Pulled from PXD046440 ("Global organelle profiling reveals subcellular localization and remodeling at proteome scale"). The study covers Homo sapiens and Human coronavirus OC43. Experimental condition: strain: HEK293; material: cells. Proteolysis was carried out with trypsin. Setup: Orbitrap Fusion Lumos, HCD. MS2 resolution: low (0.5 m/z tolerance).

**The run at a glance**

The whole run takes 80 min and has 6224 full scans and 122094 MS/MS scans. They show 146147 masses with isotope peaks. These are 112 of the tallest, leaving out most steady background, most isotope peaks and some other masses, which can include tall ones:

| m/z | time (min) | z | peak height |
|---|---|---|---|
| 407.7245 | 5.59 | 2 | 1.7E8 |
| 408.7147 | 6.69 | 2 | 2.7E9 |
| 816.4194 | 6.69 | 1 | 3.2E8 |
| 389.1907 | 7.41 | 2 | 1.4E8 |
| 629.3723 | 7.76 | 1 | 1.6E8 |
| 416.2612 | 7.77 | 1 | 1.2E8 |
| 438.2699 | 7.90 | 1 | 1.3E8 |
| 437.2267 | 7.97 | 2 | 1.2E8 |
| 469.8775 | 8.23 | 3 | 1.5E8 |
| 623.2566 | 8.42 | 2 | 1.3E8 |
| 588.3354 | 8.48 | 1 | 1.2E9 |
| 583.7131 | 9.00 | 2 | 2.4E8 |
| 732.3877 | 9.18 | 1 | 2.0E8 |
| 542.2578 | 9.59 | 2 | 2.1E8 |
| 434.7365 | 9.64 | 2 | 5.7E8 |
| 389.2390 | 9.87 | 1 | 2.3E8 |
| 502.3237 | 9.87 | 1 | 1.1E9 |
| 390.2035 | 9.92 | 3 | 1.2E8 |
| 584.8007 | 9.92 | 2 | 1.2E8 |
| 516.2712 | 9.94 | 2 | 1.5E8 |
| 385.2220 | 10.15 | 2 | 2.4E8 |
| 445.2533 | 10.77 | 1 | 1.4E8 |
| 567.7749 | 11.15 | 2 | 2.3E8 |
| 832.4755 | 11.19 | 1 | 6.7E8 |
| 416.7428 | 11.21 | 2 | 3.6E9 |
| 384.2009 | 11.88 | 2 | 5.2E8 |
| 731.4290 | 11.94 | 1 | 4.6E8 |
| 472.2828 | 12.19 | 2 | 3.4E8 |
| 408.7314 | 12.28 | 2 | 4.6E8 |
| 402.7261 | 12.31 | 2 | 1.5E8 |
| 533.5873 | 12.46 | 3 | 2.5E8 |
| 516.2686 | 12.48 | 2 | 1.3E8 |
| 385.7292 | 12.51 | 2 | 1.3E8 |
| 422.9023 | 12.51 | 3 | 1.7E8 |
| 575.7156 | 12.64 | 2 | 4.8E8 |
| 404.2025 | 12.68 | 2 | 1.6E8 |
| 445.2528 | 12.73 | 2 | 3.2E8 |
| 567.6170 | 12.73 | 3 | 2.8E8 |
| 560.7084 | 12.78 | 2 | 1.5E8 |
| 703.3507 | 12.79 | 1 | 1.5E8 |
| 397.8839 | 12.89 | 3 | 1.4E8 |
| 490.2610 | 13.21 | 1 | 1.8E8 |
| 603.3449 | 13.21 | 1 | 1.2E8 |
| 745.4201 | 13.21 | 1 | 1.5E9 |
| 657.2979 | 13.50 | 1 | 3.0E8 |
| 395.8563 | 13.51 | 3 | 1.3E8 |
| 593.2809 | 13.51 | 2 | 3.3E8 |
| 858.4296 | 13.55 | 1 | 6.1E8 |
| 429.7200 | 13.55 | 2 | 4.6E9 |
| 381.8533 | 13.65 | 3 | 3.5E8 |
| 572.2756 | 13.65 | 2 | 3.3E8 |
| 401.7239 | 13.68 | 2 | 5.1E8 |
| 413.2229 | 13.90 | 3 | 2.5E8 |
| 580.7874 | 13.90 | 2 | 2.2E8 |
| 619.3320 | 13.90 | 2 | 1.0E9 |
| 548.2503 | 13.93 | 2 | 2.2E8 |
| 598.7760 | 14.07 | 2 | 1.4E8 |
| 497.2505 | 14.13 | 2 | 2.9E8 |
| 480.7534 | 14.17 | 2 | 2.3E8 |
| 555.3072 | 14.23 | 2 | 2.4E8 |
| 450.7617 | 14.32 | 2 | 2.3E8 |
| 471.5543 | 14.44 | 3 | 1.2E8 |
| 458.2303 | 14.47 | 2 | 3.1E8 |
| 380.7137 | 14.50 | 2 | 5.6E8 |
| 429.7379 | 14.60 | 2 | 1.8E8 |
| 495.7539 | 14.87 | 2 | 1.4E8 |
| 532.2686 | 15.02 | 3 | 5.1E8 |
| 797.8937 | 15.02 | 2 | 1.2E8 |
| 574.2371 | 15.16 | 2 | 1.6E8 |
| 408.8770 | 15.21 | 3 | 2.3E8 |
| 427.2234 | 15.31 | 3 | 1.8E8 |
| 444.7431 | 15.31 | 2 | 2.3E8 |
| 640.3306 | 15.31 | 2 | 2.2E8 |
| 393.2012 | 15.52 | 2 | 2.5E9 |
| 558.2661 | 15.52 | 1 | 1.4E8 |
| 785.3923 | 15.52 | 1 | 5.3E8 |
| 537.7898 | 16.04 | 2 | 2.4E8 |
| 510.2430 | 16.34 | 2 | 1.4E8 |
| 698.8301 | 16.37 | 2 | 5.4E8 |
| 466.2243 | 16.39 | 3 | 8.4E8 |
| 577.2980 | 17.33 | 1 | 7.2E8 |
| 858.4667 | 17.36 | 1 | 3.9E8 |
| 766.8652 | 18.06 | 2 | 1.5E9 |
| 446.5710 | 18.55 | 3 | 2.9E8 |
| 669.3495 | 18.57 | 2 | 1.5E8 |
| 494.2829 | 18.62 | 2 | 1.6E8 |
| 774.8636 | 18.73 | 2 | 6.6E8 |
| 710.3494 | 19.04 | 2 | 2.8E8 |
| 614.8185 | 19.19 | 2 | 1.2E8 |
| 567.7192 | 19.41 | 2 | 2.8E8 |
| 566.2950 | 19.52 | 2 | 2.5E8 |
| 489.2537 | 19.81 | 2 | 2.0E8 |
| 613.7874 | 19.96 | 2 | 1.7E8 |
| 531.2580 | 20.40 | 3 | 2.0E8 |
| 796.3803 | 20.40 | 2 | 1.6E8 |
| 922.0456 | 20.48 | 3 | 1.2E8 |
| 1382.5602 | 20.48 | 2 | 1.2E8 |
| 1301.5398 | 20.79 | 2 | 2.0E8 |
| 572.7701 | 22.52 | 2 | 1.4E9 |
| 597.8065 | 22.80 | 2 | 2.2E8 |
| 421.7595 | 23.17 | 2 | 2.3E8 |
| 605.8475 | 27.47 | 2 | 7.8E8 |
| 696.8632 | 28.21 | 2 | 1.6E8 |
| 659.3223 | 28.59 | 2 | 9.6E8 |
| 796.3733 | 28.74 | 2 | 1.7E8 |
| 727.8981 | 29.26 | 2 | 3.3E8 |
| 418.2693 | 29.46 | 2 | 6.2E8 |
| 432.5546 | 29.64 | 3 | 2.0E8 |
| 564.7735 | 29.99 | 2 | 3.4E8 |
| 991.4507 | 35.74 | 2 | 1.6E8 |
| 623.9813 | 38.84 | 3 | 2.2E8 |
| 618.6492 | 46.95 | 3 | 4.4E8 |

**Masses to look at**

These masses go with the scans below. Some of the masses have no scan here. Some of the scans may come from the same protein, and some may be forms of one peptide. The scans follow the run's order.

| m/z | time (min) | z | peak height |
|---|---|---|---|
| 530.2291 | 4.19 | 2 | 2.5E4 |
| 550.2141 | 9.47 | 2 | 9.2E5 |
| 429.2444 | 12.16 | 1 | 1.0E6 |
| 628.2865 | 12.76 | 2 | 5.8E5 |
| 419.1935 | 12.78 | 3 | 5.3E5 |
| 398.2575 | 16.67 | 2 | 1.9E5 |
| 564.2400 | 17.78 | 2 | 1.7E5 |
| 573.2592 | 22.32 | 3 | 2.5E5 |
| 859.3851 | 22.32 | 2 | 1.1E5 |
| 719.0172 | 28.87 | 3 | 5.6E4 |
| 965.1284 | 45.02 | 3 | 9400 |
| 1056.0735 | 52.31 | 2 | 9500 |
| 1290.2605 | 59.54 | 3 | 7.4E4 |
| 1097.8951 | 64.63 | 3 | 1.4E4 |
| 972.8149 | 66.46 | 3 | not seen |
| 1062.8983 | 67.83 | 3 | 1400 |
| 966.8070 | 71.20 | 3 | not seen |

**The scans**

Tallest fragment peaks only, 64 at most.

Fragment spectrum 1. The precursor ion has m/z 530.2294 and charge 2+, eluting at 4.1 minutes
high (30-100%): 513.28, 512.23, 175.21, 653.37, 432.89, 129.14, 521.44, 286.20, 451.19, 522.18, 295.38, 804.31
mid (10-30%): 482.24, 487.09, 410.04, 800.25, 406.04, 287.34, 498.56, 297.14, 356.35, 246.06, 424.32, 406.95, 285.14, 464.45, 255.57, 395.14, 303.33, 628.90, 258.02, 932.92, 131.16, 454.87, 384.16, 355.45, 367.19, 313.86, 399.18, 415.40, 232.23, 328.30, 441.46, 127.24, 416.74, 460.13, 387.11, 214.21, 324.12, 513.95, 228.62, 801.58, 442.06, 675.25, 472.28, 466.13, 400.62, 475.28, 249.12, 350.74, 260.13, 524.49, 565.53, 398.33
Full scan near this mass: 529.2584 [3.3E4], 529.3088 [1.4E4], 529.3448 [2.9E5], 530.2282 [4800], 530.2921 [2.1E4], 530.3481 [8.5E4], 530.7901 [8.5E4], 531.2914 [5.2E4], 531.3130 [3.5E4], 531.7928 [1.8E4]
Peak labels: y1 = 175.21; y3 = 395.14; y4 = 482.24; y6 = 653.37; y7 = 800.25; y8++ = 451.19; b3 = 260.13; y2-H2O = 214.21; a2 = 131.16; y2 or a3 = 232.23; parent-H2O++ = 521.44; parent-NH3++ = 522.18
Potential peptides:
1. SATM(ox)GNSYGR	high, 99%
Protein: Protein FAM83B (FAM83B, Q5T0W9)

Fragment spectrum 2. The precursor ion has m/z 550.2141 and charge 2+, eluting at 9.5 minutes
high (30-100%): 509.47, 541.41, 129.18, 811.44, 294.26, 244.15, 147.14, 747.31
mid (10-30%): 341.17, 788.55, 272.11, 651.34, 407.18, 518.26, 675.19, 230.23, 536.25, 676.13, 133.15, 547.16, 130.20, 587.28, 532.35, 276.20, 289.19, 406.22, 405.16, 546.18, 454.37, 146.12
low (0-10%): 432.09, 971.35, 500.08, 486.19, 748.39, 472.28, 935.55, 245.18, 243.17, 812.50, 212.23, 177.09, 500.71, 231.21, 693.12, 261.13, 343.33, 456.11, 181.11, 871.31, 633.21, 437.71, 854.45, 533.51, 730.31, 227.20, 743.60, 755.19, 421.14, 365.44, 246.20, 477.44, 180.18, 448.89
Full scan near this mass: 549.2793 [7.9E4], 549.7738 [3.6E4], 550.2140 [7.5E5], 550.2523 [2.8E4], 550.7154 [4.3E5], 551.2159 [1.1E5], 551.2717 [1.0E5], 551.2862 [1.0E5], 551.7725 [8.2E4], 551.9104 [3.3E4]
Peak labels: y1 = 147.14; y2 = 294.26; y3 = 407.18; y4 = 536.25; y5 = 651.34; y6 = 811.44; y6++ = 406.22; y7 = 971.35; y7++ = 486.19; b2 = 289.19; b5 = 693.12; y1-H2O = 129.18; y2-H2O = 276.20; y4-H2O = 518.26; y5-H2O = 633.21; b2-NH3 = 272.11; b3-NH3 = 432.09; b4-H2O = 546.18; b4-NH3 = 547.16; b5-H2O = 675.19; a2 = 261.13; a3 = 421.14; parent-H2O++ = 541.41; y6 isotope = 812.50
Potential peptides:
1. QC(cam)C(cam)DEIM(ox)K	high, 99%
Protein: Rhotekin (RTKN, Q9BST9)

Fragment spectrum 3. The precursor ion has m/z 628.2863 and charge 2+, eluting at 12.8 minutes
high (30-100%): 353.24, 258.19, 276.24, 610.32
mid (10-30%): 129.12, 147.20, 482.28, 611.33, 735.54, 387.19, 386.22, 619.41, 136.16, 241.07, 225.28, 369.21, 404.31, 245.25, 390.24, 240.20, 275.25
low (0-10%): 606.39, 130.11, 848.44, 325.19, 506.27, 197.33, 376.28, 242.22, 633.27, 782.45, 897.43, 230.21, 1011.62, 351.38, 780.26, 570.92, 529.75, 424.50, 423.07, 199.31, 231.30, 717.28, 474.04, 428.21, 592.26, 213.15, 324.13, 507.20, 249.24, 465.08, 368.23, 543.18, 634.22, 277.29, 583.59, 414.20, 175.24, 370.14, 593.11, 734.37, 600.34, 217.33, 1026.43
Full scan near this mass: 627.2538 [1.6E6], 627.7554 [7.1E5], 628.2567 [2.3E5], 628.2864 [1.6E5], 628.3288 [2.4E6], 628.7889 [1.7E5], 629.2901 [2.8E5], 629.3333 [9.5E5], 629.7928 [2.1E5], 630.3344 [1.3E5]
Peak labels: y1 = 147.20; y2 = 275.25; y5 = 606.39; y6 = 735.54; y6++ = 368.23; y8 = 1011.62; b2 = 245.25; y1-H2O = 129.12; y2-NH3 = 258.19; y3 or b3-H2O = 390.24; y7 or b7-H2O = 848.44; parent-H2O++ = 619.41; immonium Y = 136.16
Potential peptides:
1. EDYIETDDKK	high, 98%
Protein: Serine/threonine-protein kinase LMTK2 (LMTK2, Q8IWU2)

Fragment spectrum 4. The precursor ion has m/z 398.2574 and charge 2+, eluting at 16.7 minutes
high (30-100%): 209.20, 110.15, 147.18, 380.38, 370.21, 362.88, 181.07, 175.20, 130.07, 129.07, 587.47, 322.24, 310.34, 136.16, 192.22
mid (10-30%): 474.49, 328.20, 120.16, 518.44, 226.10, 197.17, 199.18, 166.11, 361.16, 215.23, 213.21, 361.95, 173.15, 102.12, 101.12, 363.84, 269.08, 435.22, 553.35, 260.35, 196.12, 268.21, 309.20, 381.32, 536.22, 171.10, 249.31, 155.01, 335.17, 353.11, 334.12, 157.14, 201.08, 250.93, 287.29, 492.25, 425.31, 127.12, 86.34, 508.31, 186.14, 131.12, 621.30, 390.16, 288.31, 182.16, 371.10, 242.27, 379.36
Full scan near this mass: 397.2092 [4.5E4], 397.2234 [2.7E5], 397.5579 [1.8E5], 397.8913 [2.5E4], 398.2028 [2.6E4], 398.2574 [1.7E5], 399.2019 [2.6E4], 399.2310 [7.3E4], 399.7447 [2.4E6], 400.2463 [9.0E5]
Peak labels: y1 = 147.18; y2 = 260.35; y3 = 361.16; y4 = 474.49; y5 = 587.47; y6++ = 362.88; b2 = 209.20; b3 = 322.24; b4 = 435.22; y1-H2O = 129.07; y2-H2O = 242.27; a2 = 181.07; immonium H = 110.15
Potential peptides:
1. AHLLTIK	high, 99%
Protein: Protein FAM83B (FAM83B, Q5T0W9)

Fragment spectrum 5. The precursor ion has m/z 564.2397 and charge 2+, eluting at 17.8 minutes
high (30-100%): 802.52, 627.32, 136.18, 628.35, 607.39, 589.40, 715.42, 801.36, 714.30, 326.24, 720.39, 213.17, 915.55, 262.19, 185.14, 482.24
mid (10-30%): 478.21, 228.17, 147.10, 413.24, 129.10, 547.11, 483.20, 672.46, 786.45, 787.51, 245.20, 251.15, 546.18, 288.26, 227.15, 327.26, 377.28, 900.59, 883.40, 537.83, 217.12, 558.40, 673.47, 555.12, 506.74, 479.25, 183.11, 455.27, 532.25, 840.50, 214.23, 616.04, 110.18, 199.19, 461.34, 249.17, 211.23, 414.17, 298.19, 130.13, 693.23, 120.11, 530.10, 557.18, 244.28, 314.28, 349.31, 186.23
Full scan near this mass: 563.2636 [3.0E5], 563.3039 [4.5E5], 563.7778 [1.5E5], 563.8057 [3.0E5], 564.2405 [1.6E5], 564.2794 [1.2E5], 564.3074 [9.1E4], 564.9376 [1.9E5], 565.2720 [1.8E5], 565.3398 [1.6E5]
Against scan 3, this peptide measures about 128.09 Da lighter. Shared peaks include scan 3's b2 and y1. Moved by the same mass: scan 3's y5 to 478.21 (y4 here), y6 to 607.39 (y5 here), y8 to 883.40 (y7 here).
Peak labels: y1 = 147.10; y2 = 262.19; y3 = 377.28; y4 = 478.21; y5 = 607.39; y6 = 720.39; y7 = 883.40; b2 = 245.20; y1-H2O = 129.10; b2-H2O = 227.15; a2 = 217.12; immonium Y = 136.18
Potential peptides:
1. EDYIETDDK	high, 99%
Protein: Serine/threonine-protein kinase LMTK2 (LMTK2, Q8IWU2)

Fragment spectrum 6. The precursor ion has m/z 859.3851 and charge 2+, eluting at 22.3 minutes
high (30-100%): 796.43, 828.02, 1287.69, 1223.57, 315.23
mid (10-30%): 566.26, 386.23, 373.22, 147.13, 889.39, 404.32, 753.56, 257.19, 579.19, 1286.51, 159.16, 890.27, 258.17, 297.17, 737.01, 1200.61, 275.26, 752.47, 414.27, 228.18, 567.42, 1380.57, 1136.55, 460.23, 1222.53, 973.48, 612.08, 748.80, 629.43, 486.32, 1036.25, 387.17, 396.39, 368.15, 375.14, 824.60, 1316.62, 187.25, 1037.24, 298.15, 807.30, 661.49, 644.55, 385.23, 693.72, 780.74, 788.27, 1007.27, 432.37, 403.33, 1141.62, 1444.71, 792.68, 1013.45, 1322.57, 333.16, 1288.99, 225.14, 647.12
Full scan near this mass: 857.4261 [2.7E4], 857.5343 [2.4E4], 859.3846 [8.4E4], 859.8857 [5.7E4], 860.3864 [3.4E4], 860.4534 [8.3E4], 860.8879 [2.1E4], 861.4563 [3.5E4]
Peak labels: y1 = 147.13; y2 = 275.26; y3 = 403.33; y4 = 566.26; y5 = 752.47; y6 = 889.39; y7 = 1036.25; y9 = 1286.51; y11++ = 737.01; b4 = 333.16; b5 = 432.37; y2-H2O = 257.19; y3-H2O = 385.23; y3-NH3 = 386.23; b3-H2O = 228.18; b4-H2O = 315.23; b5-H2O = 414.27; a5 = 404.32
Potential peptides:
1. ASSSVSYM(ox)HWYQQK	high, 99%

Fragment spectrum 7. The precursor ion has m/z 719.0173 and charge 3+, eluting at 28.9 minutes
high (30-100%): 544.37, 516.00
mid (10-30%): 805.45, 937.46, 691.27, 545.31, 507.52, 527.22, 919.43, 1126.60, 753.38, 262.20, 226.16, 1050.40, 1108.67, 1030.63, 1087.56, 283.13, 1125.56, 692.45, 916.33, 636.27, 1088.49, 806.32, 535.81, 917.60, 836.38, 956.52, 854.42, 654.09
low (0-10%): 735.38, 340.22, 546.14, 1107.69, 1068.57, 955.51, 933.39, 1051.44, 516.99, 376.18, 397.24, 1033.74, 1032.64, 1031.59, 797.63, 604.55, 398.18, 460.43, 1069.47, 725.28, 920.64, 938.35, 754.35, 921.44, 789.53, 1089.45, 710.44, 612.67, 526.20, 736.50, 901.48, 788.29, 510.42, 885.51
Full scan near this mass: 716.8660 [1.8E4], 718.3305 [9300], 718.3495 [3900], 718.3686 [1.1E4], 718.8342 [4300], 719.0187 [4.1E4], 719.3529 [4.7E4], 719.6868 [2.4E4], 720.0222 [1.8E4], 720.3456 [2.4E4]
Peak labels: y2 = 262.20; y3 = 376.18; y6 = 691.27; y7 = 805.45; y8 = 933.39; y9 = 1030.63; y9++ = 516.00; y10 = 1087.56; b7 = 753.38; b8 = 854.42; b9 = 955.51; b10 = 1068.57; b11 = 1125.56; b6-H2O = 636.27; b7-H2O = 735.38; b8-H2O = 836.38; b9-H2O = 937.46; b15-H2O++ = 797.63; y5 or y10++ = 544.37; y6 isotope = 692.45; b7-H2O isotope = 736.50; b7 isotope = 754.35; y7 isotope = 806.32; b9-H2O isotope = 938.35; y9 isotope = 1031.59; b10 isotope = 1069.47
Potential peptides:
1. ESVNSHVTTLGPQNFPANDK	high, 99%
Protein: DnaJ homolog subfamily C member 10 (DNAJC10, Q8IXB1)

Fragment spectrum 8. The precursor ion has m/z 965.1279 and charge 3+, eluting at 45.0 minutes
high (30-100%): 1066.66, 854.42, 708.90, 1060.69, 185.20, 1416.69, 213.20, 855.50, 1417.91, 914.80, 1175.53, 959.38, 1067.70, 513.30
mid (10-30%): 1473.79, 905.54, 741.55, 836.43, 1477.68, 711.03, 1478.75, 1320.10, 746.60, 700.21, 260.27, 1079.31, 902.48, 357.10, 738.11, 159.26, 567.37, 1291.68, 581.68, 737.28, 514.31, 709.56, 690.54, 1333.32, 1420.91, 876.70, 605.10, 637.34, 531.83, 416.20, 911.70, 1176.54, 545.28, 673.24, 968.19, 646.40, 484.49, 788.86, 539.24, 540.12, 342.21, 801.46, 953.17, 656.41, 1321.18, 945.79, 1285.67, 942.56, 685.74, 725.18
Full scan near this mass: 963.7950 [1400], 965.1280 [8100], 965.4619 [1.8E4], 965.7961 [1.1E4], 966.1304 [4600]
Peak labels: y2 = 260.27; y4 = 416.20; y5 = 545.28; y6 = 673.24; y7 = 801.46; y8 = 902.48; y10 = 1060.69; y11 = 1175.53; y14 = 1416.69; y14++ = 708.90; y15 = 1473.79; y15++ = 737.28; y18++ = 914.80; b2 = 213.20; b3 = 342.21; b6 = 741.55; b7 = 854.42; b9 = 1066.66; b11 = 1291.68; b11++ = 646.40; b12 = 1420.91; b12++ = 711.03; b13 = 1477.68; b18++ = 968.19; y6-NH3 = 656.41; y9-NH3 = 942.56; y18-H2O++ = 905.54; b7-H2O = 836.43; a2 = 185.20; b7 isotope = 855.50; b9 isotope = 1067.70; y11 isotope = 1176.54; b13 isotope = 1478.75
Potential peptides:
1. VLEFDHLPDPQEGPGSDTGTQQEGVLK	high, 99%
Protein: Protein phosphatase Slingshot homolog 2 (SSH2, Q76I76)

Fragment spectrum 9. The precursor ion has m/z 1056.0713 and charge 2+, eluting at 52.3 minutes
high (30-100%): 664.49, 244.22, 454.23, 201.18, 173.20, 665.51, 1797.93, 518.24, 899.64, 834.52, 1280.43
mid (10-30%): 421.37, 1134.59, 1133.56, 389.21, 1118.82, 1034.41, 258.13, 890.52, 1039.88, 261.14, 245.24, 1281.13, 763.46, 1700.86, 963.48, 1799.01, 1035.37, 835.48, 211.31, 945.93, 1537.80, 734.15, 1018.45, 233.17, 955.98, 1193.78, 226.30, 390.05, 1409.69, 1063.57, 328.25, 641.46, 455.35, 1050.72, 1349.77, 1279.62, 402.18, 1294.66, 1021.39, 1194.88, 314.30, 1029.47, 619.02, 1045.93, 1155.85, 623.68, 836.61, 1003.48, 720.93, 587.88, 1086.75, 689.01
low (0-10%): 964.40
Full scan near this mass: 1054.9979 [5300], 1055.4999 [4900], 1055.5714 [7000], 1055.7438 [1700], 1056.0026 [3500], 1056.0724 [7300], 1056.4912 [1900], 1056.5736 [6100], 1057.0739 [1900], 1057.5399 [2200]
Peak labels: y2 = 244.22; y4 = 454.23; y6 = 664.49; y7 = 763.46; y8 = 834.52; y9 = 963.48; y11 = 1193.78; y12 = 1280.43; y13 = 1409.69; y14 = 1537.80; y15 = 1700.86; y16 = 1797.93; y16++ = 899.64; y17++ = 955.98; b2 = 201.18; b3 = 314.30; y2-H2O = 226.30; b9-H2O = 1029.47; a2 = 173.20; a8 or y16-H2O++ = 890.52; y4 isotope = 455.35; y6 isotope = 665.51; y8 isotope = 835.48; y9 isotope = 964.40; y11 isotope = 1194.88; y16 isotope = 1799.01
Potential peptides:
1. TVIPYQESETQ(deam)AVPLPLPK	fairly high, 90%
2. TVIPYQ(deam)ESETQAVPLPLPK	very low, 5%
Same sequence; the site is what is uncertain.
Protein: Protein phosphatase Slingshot homolog 2 (SSH2, Q76I76)

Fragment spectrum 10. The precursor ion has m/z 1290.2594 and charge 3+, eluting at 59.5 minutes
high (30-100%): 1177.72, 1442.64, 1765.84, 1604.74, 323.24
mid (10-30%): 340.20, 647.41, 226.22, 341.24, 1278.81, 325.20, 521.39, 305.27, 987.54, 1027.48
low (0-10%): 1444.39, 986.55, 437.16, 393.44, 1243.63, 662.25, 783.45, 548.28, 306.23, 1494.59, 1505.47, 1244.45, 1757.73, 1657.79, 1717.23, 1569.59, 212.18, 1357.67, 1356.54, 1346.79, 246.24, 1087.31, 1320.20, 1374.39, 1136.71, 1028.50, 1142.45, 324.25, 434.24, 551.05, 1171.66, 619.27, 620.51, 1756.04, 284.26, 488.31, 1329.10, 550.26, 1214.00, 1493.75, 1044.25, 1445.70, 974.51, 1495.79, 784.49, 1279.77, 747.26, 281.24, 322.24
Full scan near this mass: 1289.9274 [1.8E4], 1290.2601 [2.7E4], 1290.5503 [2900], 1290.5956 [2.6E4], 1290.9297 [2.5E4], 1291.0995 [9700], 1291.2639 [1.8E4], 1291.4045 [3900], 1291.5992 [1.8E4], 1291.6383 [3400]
Peak labels: -
Potential peptides: unknown

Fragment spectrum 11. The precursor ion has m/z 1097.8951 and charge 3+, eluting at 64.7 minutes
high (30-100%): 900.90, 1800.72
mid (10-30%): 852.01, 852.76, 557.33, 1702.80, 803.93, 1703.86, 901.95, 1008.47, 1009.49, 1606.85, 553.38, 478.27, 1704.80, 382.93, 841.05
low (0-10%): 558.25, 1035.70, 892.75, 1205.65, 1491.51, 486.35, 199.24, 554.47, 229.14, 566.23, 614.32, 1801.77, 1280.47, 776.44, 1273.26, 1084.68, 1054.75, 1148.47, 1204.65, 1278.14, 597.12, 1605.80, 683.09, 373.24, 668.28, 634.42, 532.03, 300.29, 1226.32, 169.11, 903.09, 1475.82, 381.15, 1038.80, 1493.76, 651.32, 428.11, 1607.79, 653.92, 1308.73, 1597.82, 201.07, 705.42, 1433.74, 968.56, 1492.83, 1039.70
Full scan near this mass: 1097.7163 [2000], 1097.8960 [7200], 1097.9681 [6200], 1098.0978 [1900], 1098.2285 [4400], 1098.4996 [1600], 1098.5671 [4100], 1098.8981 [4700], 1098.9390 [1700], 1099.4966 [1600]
Peak labels: -
Potential peptides: unidentified

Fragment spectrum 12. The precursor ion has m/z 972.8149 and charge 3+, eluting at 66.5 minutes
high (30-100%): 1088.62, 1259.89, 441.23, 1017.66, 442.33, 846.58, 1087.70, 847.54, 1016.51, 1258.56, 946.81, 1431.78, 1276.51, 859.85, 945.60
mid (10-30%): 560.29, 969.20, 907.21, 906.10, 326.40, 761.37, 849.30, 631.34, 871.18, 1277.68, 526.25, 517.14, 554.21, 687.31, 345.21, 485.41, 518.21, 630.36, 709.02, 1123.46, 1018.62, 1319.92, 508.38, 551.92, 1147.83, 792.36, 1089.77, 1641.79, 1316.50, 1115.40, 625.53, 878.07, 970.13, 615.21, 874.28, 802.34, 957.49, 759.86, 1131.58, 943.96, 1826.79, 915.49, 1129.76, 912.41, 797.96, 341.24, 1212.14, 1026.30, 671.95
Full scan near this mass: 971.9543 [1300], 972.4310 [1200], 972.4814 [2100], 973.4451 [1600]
Peak labels: y4 = 517.14; y5 = 630.36; y7 = 846.58; y8 = 945.60; y9 = 1016.51; y10 = 1087.70; b6 = 687.31; b11 = 1276.51; b16++ = 915.49; b11-H2O = 1258.56; b14-H2O++ = 792.36; b11 isotope = 1277.68
Potential peptides:
1. Q(deam)GSLYHEM(ox)AIEPLDDIAAVTDILTQR	medium, 70%
2. QGSLYHEM(ox)AIEPLDDIAAVTDILTQ(deam)R	very low, 5%
Same sequence; the site is what is uncertain.
Protein: Rhotekin (RTKN, Q9BST9), if the peptide is right

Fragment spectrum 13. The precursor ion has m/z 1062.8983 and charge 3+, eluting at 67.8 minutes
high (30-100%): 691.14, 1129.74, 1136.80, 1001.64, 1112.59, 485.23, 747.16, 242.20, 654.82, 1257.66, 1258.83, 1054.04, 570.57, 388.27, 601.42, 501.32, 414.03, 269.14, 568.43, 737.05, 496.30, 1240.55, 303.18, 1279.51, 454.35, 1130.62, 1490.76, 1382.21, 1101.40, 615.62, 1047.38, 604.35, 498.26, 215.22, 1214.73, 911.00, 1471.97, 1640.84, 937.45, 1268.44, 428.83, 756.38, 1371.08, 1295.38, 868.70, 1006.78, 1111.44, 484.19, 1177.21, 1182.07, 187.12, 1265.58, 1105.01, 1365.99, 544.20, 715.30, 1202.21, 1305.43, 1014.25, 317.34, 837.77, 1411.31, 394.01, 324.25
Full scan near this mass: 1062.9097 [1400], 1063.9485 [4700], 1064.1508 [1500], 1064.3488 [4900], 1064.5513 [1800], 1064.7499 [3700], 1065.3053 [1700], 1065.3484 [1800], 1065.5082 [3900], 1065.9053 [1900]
Peak labels: y3 = 317.34; y4 = 388.27; y5 = 501.32; y9 = 1001.64; y10 = 1129.74; y11 = 1257.66; y13 = 1471.97; b2 = 215.22; b11 = 1101.40; y2-H2O = 242.20; a2 = 187.12; b12 or b23++ = 1214.73; y10 isotope = 1130.62; y11 isotope = 1258.83
Potential peptides:
1. LTAQVASLTSELTTLNATIQQQDQELAGLK picked at isotope +1	medium, 75%
2. LTAQVASLTSELTTLN(deam)ATIQQQDQELAGLK	very low, 10%
Protein: Nuclear mitotic apparatus protein 1 (NUMA1, Q14980)

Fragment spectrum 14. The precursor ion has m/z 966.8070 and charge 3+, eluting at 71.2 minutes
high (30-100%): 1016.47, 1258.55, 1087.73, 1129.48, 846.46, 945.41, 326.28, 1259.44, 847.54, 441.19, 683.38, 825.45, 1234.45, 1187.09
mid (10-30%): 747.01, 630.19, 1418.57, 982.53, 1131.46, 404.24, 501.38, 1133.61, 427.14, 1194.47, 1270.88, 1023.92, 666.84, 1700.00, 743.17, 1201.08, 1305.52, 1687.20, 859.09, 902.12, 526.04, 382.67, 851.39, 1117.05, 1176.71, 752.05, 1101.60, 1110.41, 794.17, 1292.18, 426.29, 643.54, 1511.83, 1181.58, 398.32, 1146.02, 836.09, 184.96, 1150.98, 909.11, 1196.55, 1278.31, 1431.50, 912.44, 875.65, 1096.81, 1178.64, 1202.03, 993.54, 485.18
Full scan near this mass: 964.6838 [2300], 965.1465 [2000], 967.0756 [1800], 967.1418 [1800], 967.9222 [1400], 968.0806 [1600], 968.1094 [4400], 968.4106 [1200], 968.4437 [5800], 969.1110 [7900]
Peak labels: y3 = 404.24; y7 = 846.46; y10 = 1087.73; b8 = 945.41; b10 = 1129.48; b11 = 1258.55; b9 or y9 = 1016.47; b11 isotope = 1259.44
Potential peptides:
1. (pyro)-QGSLYHEM(ox)AIEPLDDIAAVTDILTQR	fairly high, 90%
Protein: Rhotekin (RTKN, Q9BST9)

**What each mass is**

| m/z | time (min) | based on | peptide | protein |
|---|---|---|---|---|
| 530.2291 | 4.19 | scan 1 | SATM(ox)GNSYGR | FAM83B |
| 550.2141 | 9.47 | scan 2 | QC(cam)C(cam)DEIM(ox)K | RTKN |
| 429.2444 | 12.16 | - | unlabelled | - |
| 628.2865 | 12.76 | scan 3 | EDYIETDDKK | LMTK2 |
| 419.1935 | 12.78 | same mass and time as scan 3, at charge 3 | EDYIETDDKK | LMTK2 |
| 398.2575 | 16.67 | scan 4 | AHLLTIK | FAM83B |
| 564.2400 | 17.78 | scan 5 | EDYIETDDK | LMTK2 |
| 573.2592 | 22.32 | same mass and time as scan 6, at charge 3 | ASSSVSYM(ox)HWYQQK | - |
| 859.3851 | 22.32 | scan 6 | ASSSVSYM(ox)HWYQQK | - |
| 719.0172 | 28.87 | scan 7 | ESVNSHVTTLGPQNFPANDK | DNAJC10 |
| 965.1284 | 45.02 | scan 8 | VLEFDHLPDPQEGPGSDTGTQQEGVLK | SSH2 |
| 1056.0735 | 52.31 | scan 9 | TVIPYQESETQ(deam)AVPLPLPK (site uncertain) | SSH2 |
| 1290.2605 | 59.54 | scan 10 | unlabelled | - |
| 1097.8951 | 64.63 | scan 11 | unlabelled | - |
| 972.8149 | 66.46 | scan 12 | Q(deam)GSLYHEM(ox)AIEPLDDIAAVTDILTQR (uncertain) | RTKN, if the peptide is right |
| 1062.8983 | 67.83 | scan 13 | LTAQVASLTSELTTLNATIQQQDQELAGLK picked at isotope +1 (modification uncertain) | NUMA1 |
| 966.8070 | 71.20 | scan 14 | (pyro)-QGSLYHEM(ox)AIEPLDDIAAVTDILTQR | RTKN |

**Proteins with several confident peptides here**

- Scans 1 and 4: 2 peptides of Protein FAM83B (FAM83B, Q5T0W9). These scans cover residues 130-136 and 965-974 of its 1011 residues.
- Scans 2 and 14: 2 peptides of Rhotekin (RTKN, Q9BST9). These scans cover residues 423-430 and 446-471 of its 563 residues. Scan 12 may belong here too.
- Scans 3 and 5: 2 peptides of Serine/threonine-protein kinase LMTK2 (LMTK2, Q8IWU2). These scans cover residues 293-302 of its 1503 residues.
- Scans 8 and 9: 2 peptides of Protein phosphatase Slingshot homolog 2 (SSH2, Q76I76). These scans cover residues 959-985 and 989-1007 of its 1423 residues.